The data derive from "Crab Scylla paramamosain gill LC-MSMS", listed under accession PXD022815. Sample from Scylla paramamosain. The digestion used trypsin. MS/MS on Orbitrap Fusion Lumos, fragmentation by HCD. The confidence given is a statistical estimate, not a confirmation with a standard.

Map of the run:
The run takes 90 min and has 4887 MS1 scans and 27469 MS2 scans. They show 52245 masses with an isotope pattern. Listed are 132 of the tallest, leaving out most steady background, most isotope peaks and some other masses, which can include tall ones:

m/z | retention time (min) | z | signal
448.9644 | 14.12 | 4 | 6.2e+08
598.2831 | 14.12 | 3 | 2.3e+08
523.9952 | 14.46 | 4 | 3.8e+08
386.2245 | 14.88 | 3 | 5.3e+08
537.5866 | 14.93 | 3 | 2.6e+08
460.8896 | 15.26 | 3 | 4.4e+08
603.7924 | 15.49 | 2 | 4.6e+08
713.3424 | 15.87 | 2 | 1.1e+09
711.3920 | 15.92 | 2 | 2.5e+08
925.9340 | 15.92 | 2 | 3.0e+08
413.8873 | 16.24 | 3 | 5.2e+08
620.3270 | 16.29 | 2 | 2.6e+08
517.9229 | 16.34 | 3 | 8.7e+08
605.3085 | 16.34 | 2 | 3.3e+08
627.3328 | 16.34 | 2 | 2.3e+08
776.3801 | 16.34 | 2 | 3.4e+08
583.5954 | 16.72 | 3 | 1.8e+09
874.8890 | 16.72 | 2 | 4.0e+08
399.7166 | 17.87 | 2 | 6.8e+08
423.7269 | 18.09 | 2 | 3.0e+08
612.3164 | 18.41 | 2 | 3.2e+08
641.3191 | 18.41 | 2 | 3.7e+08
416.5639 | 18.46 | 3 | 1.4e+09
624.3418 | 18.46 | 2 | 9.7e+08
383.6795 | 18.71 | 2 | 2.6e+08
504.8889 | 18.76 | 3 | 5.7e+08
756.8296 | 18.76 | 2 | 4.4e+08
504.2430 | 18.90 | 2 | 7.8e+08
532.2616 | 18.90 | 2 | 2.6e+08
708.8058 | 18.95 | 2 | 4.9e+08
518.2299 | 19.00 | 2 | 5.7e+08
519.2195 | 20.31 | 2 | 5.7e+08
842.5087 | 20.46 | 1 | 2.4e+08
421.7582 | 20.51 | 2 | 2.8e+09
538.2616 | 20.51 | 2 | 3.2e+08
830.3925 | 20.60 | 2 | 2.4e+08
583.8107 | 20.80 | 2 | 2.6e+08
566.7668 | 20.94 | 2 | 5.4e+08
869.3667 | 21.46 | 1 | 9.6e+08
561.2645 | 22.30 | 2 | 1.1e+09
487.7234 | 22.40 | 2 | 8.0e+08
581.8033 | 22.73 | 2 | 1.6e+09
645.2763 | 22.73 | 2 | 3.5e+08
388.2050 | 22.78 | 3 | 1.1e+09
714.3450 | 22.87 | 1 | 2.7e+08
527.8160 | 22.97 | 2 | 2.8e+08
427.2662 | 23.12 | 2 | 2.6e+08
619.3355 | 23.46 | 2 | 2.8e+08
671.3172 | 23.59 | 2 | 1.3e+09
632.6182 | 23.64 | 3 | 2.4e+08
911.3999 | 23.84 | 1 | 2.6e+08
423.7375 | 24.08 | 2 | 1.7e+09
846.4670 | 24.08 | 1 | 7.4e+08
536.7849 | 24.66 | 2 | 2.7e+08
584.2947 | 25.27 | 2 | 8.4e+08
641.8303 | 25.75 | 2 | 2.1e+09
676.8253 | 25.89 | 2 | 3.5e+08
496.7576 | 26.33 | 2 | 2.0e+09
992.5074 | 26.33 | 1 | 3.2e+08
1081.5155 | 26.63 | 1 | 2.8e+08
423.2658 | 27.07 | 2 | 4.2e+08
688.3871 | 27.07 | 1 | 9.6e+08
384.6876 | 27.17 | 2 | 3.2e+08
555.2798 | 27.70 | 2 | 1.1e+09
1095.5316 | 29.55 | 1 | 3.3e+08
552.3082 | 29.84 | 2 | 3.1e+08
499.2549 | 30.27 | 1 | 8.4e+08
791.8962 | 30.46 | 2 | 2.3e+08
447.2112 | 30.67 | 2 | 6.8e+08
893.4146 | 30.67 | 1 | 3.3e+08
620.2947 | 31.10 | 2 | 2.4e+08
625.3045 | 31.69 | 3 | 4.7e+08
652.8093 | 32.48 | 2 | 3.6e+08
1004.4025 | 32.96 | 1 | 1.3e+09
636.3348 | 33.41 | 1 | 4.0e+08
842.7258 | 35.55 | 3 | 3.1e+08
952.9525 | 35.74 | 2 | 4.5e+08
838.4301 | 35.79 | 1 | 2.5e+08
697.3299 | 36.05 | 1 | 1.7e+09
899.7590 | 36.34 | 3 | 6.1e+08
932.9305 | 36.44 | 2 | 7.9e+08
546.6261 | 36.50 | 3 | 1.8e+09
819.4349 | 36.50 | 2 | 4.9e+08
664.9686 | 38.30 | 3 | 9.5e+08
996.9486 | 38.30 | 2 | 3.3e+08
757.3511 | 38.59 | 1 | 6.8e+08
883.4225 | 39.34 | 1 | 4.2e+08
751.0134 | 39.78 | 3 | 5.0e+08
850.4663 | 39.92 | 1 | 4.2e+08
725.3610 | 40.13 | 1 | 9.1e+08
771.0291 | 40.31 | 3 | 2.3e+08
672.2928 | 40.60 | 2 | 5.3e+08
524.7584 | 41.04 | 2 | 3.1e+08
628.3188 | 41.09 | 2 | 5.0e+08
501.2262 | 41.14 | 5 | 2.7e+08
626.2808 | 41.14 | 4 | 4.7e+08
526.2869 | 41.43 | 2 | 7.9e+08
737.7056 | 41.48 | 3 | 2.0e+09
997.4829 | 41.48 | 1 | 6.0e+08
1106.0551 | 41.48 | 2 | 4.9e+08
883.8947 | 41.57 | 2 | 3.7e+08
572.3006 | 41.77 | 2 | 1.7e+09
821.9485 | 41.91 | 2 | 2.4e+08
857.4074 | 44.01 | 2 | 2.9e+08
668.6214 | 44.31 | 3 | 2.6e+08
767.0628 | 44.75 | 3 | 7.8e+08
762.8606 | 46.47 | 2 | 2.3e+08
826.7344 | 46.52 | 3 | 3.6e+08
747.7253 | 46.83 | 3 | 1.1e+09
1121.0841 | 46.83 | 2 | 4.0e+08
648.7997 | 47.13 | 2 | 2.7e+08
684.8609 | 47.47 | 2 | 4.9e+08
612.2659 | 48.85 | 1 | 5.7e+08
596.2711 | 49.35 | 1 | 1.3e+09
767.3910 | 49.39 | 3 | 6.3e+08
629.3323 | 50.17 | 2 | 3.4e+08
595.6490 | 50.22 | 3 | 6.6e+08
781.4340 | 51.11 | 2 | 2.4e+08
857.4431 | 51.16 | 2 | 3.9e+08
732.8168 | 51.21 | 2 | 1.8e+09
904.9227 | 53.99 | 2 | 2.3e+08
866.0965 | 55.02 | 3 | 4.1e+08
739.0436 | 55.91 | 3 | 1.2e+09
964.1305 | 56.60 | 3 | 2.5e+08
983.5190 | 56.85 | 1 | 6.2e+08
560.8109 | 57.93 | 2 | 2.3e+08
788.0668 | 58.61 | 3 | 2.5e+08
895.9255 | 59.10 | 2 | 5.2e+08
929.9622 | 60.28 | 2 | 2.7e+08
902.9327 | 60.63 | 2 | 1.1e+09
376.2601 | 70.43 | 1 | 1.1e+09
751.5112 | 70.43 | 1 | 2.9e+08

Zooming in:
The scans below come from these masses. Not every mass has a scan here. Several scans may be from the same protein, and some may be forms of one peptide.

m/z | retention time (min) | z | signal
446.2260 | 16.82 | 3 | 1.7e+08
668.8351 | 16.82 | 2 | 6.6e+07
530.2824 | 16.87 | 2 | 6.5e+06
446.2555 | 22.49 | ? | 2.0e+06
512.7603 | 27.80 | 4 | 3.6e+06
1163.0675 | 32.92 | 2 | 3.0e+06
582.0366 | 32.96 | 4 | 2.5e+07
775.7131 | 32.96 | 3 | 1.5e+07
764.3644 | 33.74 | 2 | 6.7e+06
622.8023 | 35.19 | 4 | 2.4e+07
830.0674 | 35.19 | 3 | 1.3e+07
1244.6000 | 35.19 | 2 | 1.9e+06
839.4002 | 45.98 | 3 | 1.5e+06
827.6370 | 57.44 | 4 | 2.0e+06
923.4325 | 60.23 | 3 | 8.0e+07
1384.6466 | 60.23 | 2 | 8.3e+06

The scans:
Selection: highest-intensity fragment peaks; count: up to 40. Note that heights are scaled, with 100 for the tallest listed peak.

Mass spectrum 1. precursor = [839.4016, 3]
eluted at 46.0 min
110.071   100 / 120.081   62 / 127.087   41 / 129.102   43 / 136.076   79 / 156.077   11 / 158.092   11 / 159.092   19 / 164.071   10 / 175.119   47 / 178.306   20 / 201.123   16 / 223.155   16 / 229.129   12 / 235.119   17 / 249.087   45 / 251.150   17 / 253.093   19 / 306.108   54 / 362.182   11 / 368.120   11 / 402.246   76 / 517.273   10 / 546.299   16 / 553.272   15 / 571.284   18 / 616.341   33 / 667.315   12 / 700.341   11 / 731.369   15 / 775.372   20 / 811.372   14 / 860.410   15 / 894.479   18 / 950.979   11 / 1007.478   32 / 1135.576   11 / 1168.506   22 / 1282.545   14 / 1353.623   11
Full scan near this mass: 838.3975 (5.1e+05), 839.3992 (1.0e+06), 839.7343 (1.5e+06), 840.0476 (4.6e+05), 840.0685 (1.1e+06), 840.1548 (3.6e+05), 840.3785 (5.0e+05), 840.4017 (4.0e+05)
Annotated peaks: y(1)+ +R = 175.119 | y(4)+ +GVA = 402.246 | y(5)+ +D = 517.273 | y(6)+ +V = 616.341 | y(7)+ +D = 731.369 | y(8)+ +E = 860.410 | y(9)+ +F = 1007.478 | y(10)+ +K = 1135.576 | y(17)++ = 950.979 | b(2)+ +(fo)-YG = 249.087 | b(3)+ +G = 306.108 | b(10)+ = 1168.506 | b(11)+ +N = 1282.545 | y(1)-NH3+ = 158.092 | y(2)-NH3+ = 229.129 | a(1)+ = 164.071 | int(PSRPD) = 553.272 | int(PSRPDN) = 667.315 | imm(F) = 120.081 | imm(Y) = 136.076
Peptide call: (fo)-YGGYFPSRPDNVKFEDVDGVAR 85%

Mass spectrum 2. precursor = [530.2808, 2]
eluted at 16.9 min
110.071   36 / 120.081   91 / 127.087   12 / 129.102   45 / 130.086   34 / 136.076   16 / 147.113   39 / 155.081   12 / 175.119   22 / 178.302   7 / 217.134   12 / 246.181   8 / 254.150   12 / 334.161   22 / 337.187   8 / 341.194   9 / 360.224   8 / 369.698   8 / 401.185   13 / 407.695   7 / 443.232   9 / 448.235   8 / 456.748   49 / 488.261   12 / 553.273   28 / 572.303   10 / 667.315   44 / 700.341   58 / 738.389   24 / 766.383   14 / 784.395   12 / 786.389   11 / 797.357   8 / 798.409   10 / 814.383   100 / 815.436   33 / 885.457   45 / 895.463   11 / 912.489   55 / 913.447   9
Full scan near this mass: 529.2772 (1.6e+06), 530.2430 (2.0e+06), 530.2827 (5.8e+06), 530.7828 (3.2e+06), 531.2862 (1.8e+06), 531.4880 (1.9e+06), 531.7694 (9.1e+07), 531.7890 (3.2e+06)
Annotated peaks: y(1)+ +K = 147.113 | y(2)+ +V = 246.181 | y(3)+ +N = 360.224 | y(5)+ +PD = 572.303 | y(7)+ +SR = 815.436 | y(8)+ +P = 912.489 | y(8)++ = 456.748 | b(4)+ = 488.261 | b(6)+ +PD = 700.341 | b(7)+ +N = 814.383 | b(7)++ = 407.695 | b(8)+ +V = 913.447 | y(1)-H2O+ = 129.102 | y(1)-NH3+ = 130.086 | y(7)-NH3+ = 798.409 | y(8)-NH3+ = 895.463 | y(8)-NH3++ = 448.235 | b(7)-NH3+ = 797.357 | a(2)+ = 217.134 | a(7)+ = 786.389 | a(8)+ = 885.457 | int(PSR) = 341.194 | int(PSRPD) = 553.273 | int(PSRPDN) = 667.315 | imm(F) = 120.081
Peptide call: FPSRPDNVK 99%

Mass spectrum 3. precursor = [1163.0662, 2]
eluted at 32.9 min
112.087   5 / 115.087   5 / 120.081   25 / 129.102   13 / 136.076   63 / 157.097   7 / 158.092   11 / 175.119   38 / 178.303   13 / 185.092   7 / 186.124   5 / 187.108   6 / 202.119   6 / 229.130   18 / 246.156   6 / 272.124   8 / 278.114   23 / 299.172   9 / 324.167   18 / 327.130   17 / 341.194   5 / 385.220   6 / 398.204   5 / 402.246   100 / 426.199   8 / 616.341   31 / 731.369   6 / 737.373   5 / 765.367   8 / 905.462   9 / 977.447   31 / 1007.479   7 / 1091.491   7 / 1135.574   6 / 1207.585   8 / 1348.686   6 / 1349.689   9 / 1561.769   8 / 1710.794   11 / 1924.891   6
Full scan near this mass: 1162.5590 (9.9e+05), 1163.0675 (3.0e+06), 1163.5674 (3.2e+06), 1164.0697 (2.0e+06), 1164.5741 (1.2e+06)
Relative to scan 1, the neutral mass is about 191.07 Da lighter. Shared peaks include that scan's y(1)+, y(4)+, y(6)+, y(7)+, y(9)+ and y(10)+. Moved by the same mass: scan 1's b(10)+ to 977.447 (b(9)+ here), b(11)+ to 1091.491 (b(10)+ here).
Annotated peaks: y(1)+ +R = 175.119 | y(2)+ +A = 246.156 | y(4)+ +GV = 402.246 | y(6)+ +VD = 616.341 | y(7)+ +D = 731.369 | y(9)+ +FE = 1007.479 | y(10)+ +K = 1135.574 | y(12)+ +NV = 1348.686 | b(3)+ +GGY = 278.114 | b(7)+ = 765.367 | b(9)+ +PD = 977.447 | b(10)+ +N = 1091.491 | y(1)-NH3+ = 158.092 | y(2)-NH3+ = 229.130 | y(4)-NH3+ = 385.220 | a(7)+ = 737.373 | int(GV-CO) = 129.102 | int(GV) = 157.097 | int(PS) = 185.092 | int(VDG) = 272.124 | int(PDN) = 327.130 | int(PSR) = 341.194 | int(PDNV) = 426.199 | imm(R-NH3) = 112.087 | imm(F) = 120.081 | imm(Y) = 136.076 | y(12)+ iso1 = 1349.689
Peptide call: GGYFPSRPDNVKFEDVDGVAR 99%

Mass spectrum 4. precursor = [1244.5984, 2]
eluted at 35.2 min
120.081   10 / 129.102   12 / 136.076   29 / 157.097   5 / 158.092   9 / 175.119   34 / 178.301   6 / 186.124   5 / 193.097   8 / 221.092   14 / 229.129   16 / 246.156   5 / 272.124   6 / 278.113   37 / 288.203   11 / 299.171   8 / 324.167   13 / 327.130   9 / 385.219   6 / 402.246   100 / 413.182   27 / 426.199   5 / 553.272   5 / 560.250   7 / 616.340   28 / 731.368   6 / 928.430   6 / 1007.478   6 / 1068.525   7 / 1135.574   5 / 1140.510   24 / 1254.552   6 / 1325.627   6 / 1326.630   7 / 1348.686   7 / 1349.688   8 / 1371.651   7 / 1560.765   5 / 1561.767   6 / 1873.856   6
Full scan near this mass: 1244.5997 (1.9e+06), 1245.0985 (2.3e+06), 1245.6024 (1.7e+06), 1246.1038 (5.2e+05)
Relative to scan 1, the neutral mass is about 28.00 Da lighter. The peaks in common include scan 1's y(1)+, y(4)+, y(6)+, y(7)+, y(9)+ and y(10)+. Shifted by that mass: scan 1's b(2)+ to 221.092, b(3)+ to 278.113, b(10)+ to 1140.510, b(11)+ to 1254.552.
Annotated peaks: y(1)+ +R = 175.119 | y(2)+ +A = 246.156 | y(4)+ +GV = 402.246 | y(6)+ +VD = 616.340 | y(7)+ +D = 731.368 | y(9)+ +FE = 1007.478 | y(10)+ +K = 1135.574 | y(12)+ +NV = 1348.686 | y(14)+ +PD = 1560.765 | b(2)+ +YG = 221.092 | b(3)+ +G = 278.113 | b(8)+ = 928.430 | b(10)+ +PD = 1140.510 | b(11)+ +N = 1254.552 | y(1)-NH3+ = 158.092 | y(2)-NH3+ = 229.129 | y(4)-NH3+ = 385.219 | a(2)+ = 193.097 | int(GV-CO) = 129.102 | int(GV) = 157.097 | int(VDG) = 272.124 | int(PDN) = 327.130 | int(PDNV) = 426.199 | int(PSRPD) = 553.272 | imm(F) = 120.081 | imm(Y) = 136.076 | y(12)+ iso1 = 1349.688 | y(14)+ iso1 = 1561.767
Peptide call: YGGYFPSRPDNVKFEDVDGVAR 99%

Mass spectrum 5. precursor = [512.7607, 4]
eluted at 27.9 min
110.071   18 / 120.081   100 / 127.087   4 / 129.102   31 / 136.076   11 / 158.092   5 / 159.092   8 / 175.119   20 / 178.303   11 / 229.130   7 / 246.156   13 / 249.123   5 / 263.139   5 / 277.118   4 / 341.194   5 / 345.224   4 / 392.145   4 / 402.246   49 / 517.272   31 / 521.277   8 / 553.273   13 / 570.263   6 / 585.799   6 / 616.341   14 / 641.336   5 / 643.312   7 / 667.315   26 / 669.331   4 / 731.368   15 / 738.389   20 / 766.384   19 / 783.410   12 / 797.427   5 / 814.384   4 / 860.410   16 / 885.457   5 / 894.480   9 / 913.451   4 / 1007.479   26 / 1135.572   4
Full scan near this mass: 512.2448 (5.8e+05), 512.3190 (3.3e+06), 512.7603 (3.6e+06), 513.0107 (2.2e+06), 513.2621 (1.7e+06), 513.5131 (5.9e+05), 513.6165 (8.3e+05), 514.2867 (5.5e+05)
Relative to scan 3, this peptide measures about 277.10 Da lighter. Shared peaks include scan 3's y(1)+, y(2)+, y(4)+, y(6)+, y(7)+, y(9)+ and y(10)+. Moved by the same mass: that scan's b(10)+ to 814.384 (b(7)+ here).
Annotated peaks: y(1)+ +R = 175.119 | y(2)+ +A = 246.156 | y(3)+ +V = 345.224 | y(4)+ +G = 402.246 | y(5)+ +D = 517.272 | y(6)+ +V = 616.341 | y(7)+ +D = 731.368 | y(8)+ +E = 860.410 | y(9)+ +F = 1007.479 | y(10)+ +K = 1135.572 | b(7)+ = 814.384 | b(8)+ +V = 913.451 | b(9)++ +K = 521.277 | b(13)++ = 766.384 | y(1)-NH3+ = 158.092 | y(2)-NH3+ = 229.130 | a(8)+ = 885.457 | int(FE-CO) = 249.123 | int(FE) = 277.118 | int(PSR) = 341.194 | int(FED) = 392.145 | int(PSRPD) = 553.273 | int(PSRPDN) = 667.315 | imm(F) = 120.081
Peptide call: FPSRPDNVKFEDVDGVAR 99%

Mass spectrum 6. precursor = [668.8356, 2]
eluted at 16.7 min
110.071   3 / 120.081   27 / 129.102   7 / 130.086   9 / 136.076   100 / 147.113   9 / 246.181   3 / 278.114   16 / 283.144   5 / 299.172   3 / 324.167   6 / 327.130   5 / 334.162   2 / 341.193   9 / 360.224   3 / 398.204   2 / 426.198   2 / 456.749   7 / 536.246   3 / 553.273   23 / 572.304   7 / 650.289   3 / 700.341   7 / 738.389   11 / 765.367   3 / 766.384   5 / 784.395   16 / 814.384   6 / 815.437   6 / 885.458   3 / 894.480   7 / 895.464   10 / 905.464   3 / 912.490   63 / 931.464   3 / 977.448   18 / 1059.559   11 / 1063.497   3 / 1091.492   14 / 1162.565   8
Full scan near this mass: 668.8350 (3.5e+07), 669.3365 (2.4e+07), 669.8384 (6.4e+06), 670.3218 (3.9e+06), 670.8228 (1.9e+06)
Relative to scan 2, this peptide measures about 277.11 Da heavier. The peaks in common include scan 2's y(1)+, y(2)+, y(3)+, y(5)+, y(7)+, y(8)+ and y(8)++. Shifted by that mass: scan 2's b(4)+ to 765.367 (b(7)+ here), b(6)+ to 977.448 (b(9)+ here), b(7)+ to 1091.492 (b(10)+ here).
Annotated peaks: y(1)+ +K = 147.113 | y(2)+ +V = 246.181 | y(3)+ +N = 360.224 | y(5)+ +PD = 572.304 | y(7)+ +SR = 815.437 | y(8)+ +P = 912.490 | y(8)++ = 456.749 | y(9)+ +F = 1059.559 | b(3)+ +GGY = 278.114 | b(7)+ = 765.367 | b(9)+ +PD = 977.448 | b(10)+ +N = 1091.492 | y(1)-H2O+ = 129.102 | y(1)-NH3+ = 130.086 | y(8)-H2O+ = 894.480 | y(8)-NH3+ = 895.464 | a(10)+ = 1063.497 | int(PDN) = 327.130 | int(PSR) = 341.193 | int(PDNV) = 426.198 | int(PSRPD) = 553.273 | imm(F) = 120.081 | imm(Y) = 136.076
Peptide call: GGYFPSRPDNVK 99%

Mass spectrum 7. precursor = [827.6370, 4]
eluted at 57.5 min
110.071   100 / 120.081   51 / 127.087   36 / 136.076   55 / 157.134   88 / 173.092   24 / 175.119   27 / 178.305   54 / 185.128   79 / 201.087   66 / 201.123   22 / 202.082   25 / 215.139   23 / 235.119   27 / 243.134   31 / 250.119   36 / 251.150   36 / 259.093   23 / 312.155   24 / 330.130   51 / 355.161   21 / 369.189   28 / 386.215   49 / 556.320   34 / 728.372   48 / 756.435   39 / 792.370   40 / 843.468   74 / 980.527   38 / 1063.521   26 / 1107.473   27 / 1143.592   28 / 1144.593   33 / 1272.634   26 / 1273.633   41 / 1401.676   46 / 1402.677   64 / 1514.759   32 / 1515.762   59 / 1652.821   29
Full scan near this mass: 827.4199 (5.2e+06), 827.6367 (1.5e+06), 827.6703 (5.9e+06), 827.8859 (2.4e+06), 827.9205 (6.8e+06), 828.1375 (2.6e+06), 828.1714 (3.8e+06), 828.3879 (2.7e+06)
Annotated peaks: y(6)+ = 792.370 | b(2)+ +LS = 201.123 | y(6)-CH4SO+ = 728.372 | imm(H) = 110.071 | imm(F) = 120.081 | imm(Y) = 136.076
Peptide call: LSNYLDPVDELHWDDVISEGFAPHTM(ox)YK 35%

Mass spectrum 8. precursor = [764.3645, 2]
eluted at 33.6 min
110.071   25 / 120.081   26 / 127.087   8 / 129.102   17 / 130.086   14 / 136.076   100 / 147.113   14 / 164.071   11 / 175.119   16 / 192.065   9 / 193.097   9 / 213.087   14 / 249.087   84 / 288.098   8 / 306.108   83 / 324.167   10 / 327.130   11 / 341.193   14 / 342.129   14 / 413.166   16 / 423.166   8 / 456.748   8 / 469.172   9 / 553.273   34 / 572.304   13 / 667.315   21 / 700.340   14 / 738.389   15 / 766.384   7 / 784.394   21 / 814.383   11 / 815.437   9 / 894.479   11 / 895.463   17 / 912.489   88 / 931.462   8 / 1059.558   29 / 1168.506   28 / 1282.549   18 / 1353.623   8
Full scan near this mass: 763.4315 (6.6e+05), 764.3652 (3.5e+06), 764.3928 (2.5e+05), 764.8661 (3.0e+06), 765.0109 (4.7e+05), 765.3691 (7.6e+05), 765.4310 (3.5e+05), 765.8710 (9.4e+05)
Against scan 1, this peptide measures about 988.47 Da lighter. The peaks in common include that scan's b(2)+, b(3)+, b(10)+ and b(11)+. Shifted by that mass, divided by the ion's charge: that scan's y(10)+ to 147.113 (y(1)+ here), y(17)++ to 456.748 (y(8)++ here).
Annotated peaks: y(1)+ +K = 147.113 | y(5)+ = 572.304 | y(7)+ +SR = 815.437 | y(8)+ +P = 912.489 | y(8)++ = 456.748 | y(9)+ +F = 1059.558 | b(1)+ +(fo)-Y = 192.065 | b(2)+ +G = 249.087 | b(3)+ +G = 306.108 | b(4)+ +Y = 469.172 | b(10)+ = 1168.506 | b(11)+ +N = 1282.549 | y(1)-H2O+ = 129.102 | y(1)-NH3+ = 130.086 | y(8)-H2O+ = 894.479 | y(8)-NH3+ = 895.463 | b(3)-H2O+ = 288.098 | a(1)+ = 164.071 | int(PD) = 213.087 | int(PDN) = 327.130 | int(PSR) = 341.193 | int(PSRPD) = 553.273 | int(PSRPDN) = 667.315 | imm(F) = 120.081 | imm(Y) = 136.076
Peptide call: (fo)-YGGYFPSRPDNVK 85%

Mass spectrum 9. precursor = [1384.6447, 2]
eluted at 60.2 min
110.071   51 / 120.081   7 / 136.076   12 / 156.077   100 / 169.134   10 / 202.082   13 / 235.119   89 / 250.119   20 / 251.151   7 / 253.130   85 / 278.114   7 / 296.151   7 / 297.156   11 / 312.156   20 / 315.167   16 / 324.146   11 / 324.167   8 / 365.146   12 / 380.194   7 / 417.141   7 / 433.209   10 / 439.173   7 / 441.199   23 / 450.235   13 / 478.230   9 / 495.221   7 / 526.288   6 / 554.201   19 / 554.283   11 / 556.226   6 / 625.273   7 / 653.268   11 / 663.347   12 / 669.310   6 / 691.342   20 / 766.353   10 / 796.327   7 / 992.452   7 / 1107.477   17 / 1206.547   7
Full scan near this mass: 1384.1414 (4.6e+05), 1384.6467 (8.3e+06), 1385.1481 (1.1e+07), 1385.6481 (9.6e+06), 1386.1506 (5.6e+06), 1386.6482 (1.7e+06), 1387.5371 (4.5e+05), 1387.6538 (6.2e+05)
Annotated peaks: y(1)+ +H = 156.077 | y(2)+ +P = 253.130 | y(3)+ +A = 324.167 | b(3)+ +LSN = 315.167 | b(4)+ +Y = 478.230 | y(2)-H2O+ = 235.119 | b(3)-H2O+ = 297.156 | a(4)+ = 450.235 | int(SN) = 202.082 | int(NY-CO) = 250.119 | int(LH) = 251.151 | int(NY) = 278.114 | int(HW-CO) = 296.151 | int(DPV) = 312.156 | int(HW) = 324.146 | int(SNY) = 365.146 | int(ELH) = 380.194 | int(WDD) = 417.141 | int(HWD) = 439.173 | int(PVDE) = 441.199 | int(DELH) = 495.221 | int(HWDD) = 554.201 | int(PVDEL) = 554.283 | int(PVDELH) = 691.342 | imm(H) = 110.071 | imm(F) = 120.081 | imm(Y) = 136.076
Peptide call: LSNYLDPVDELHWDDVISEGFAPH 55%

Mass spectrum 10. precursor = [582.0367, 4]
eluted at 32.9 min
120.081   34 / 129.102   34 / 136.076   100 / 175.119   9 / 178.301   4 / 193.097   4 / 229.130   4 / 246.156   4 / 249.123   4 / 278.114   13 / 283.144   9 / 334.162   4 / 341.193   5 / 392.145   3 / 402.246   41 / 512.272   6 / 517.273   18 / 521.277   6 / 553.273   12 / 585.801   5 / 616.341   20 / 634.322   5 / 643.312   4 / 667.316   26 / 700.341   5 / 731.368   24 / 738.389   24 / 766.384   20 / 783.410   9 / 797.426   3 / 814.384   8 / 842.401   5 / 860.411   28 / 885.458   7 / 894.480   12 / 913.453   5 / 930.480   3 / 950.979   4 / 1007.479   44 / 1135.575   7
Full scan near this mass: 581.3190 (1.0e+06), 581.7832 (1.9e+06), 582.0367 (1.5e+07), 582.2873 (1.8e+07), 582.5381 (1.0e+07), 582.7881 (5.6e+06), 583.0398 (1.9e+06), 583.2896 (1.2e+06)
Same neutral mass as scan 3, at another charge and at about the same time. The peaks in common include that scan's b(3)+, y(1)+, y(2)+, y(4)+, y(6)+, y(7)+, y(9)+ and y(10)+.
Annotated peaks: y(1)+ +R = 175.119 | y(2)+ +A = 246.156 | y(4)+ +GV = 402.246 | y(5)+ +D = 517.273 | y(6)+ +V = 616.341 | y(7)+ +D = 731.368 | y(8)+ +E = 860.411 | y(9)+ +F = 1007.479 | y(10)+ +K = 1135.575 | y(17)++ = 950.979 | y(17)+++ = 634.322 | b(3)+ +GGY = 278.114 | y(2)-NH3+ = 229.130 | y(8)-H2O+ = 842.401 | int(PSR) = 341.193 | int(FED) = 392.145 | int(PSRPD) = 553.273 | int(PSRPDN) = 667.316 | imm(F) = 120.081 | imm(Y) = 136.076
Peptide call: GGYFPSRPDNVKFEDVDGVAR 99%

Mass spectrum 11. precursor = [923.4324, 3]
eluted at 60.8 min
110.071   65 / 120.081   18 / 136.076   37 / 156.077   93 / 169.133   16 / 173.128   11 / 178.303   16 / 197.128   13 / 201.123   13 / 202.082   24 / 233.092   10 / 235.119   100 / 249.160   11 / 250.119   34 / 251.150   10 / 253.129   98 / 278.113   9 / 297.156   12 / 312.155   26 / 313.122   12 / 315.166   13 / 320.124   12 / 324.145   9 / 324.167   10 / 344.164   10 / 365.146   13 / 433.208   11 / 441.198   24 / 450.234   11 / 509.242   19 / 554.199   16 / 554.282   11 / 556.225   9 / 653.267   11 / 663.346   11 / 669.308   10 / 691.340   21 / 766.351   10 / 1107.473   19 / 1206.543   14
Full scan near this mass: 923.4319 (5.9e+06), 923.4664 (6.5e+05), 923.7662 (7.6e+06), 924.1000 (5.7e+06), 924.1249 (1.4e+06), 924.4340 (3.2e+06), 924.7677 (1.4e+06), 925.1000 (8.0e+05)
Annotated peaks: y(1)+ +H = 156.077 | y(2)+ +P = 253.129 | y(3)+ +A = 324.167 | b(2)+ +LS = 201.123 | b(3)+ +N = 315.166 | y(2)-H2O+ = 235.119 | b(3)-H2O+ = 297.156 | a(2)+ = 173.128 | int(PV-CO) = 169.133 | int(PV) = 197.128 | int(SN) = 202.082 | int(NY-CO) = 250.119 | int(LH) = 251.150 | int(NY) = 278.113 | int(DPV) = 312.155 | int(HW) = 324.145 | int(SNY) = 365.146 | int(PVDE) = 441.198 | int(HWDD) = 554.199 | int(PVDEL) = 554.282 | int(PVDELH) = 691.340 | imm(H) = 110.071 | imm(F) = 120.081 | imm(Y) = 136.076
Peptide call: LSNYLDPVDELHWDDVISEGFAPH 60%

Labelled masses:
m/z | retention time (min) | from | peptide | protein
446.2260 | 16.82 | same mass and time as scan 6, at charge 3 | GGYFPSRPDNVK | Tyrosinase copper-binding domain-containing protein (A0AAW0T582)
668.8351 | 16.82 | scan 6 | GGYFPSRPDNVK | Tyrosinase copper-binding domain-containing protein (A0AAW0T582)
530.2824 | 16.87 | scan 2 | FPSRPDNVK | Tyrosinase copper-binding domain-containing protein (A0AAW0T582)
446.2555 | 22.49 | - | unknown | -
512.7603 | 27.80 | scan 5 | FPSRPDNVKFEDVDGVAR | Tyrosinase copper-binding domain-containing protein (A0AAW0T582)
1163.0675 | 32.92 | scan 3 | GGYFPSRPDNVKFEDVDGVAR | Tyrosinase copper-binding domain-containing protein (A0AAW0T582)
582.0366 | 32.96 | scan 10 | GGYFPSRPDNVKFEDVDGVAR | Tyrosinase copper-binding domain-containing protein (A0AAW0T582)
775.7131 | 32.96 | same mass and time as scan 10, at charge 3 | GGYFPSRPDNVKFEDVDGVAR | Tyrosinase copper-binding domain-containing protein (A0AAW0T582)
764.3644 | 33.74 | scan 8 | (fo)-YGGYFPSRPDNVK | Tyrosinase copper-binding domain-containing protein (A0AAW0T582)
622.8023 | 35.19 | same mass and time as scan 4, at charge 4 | YGGYFPSRPDNVKFEDVDGVAR | Tyrosinase copper-binding domain-containing protein (A0AAW0T582)
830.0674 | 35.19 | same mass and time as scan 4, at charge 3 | YGGYFPSRPDNVKFEDVDGVAR | Tyrosinase copper-binding domain-containing protein (A0AAW0T582)
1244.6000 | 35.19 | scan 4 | YGGYFPSRPDNVKFEDVDGVAR | Tyrosinase copper-binding domain-containing protein (A0AAW0T582)
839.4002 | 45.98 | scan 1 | (fo)-YGGYFPSRPDNVKFEDVDGVAR | Tyrosinase copper-binding domain-containing protein (A0AAW0T582)
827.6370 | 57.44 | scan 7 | LSNYLDPVDELHWDDVISEGFAPHTM(ox)YK (only a guess) | Tyrosinase copper-binding domain-containing protein (A0AAW0T582), if the peptide is right
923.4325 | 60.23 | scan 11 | LSNYLDPVDELHWDDVISEGFAPH (uncertain) | Tyrosinase copper-binding domain-containing protein (A0AAW0T582), if the peptide is right
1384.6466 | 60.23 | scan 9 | LSNYLDPVDELHWDDVISEGFAPH (uncertain) | Tyrosinase copper-binding domain-containing protein (A0AAW0T582), if the peptide is right

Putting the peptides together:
- Scans 1, 2, 3, 4, 5, 6, 8 and 10: 6 peptides of Tyrosinase copper-binding domain-containing protein (O3P69_015363, A0AAW0T582). These scans cover residues 287-308 of its 676 residues. Scans 7, 9 and 11 may belong here too.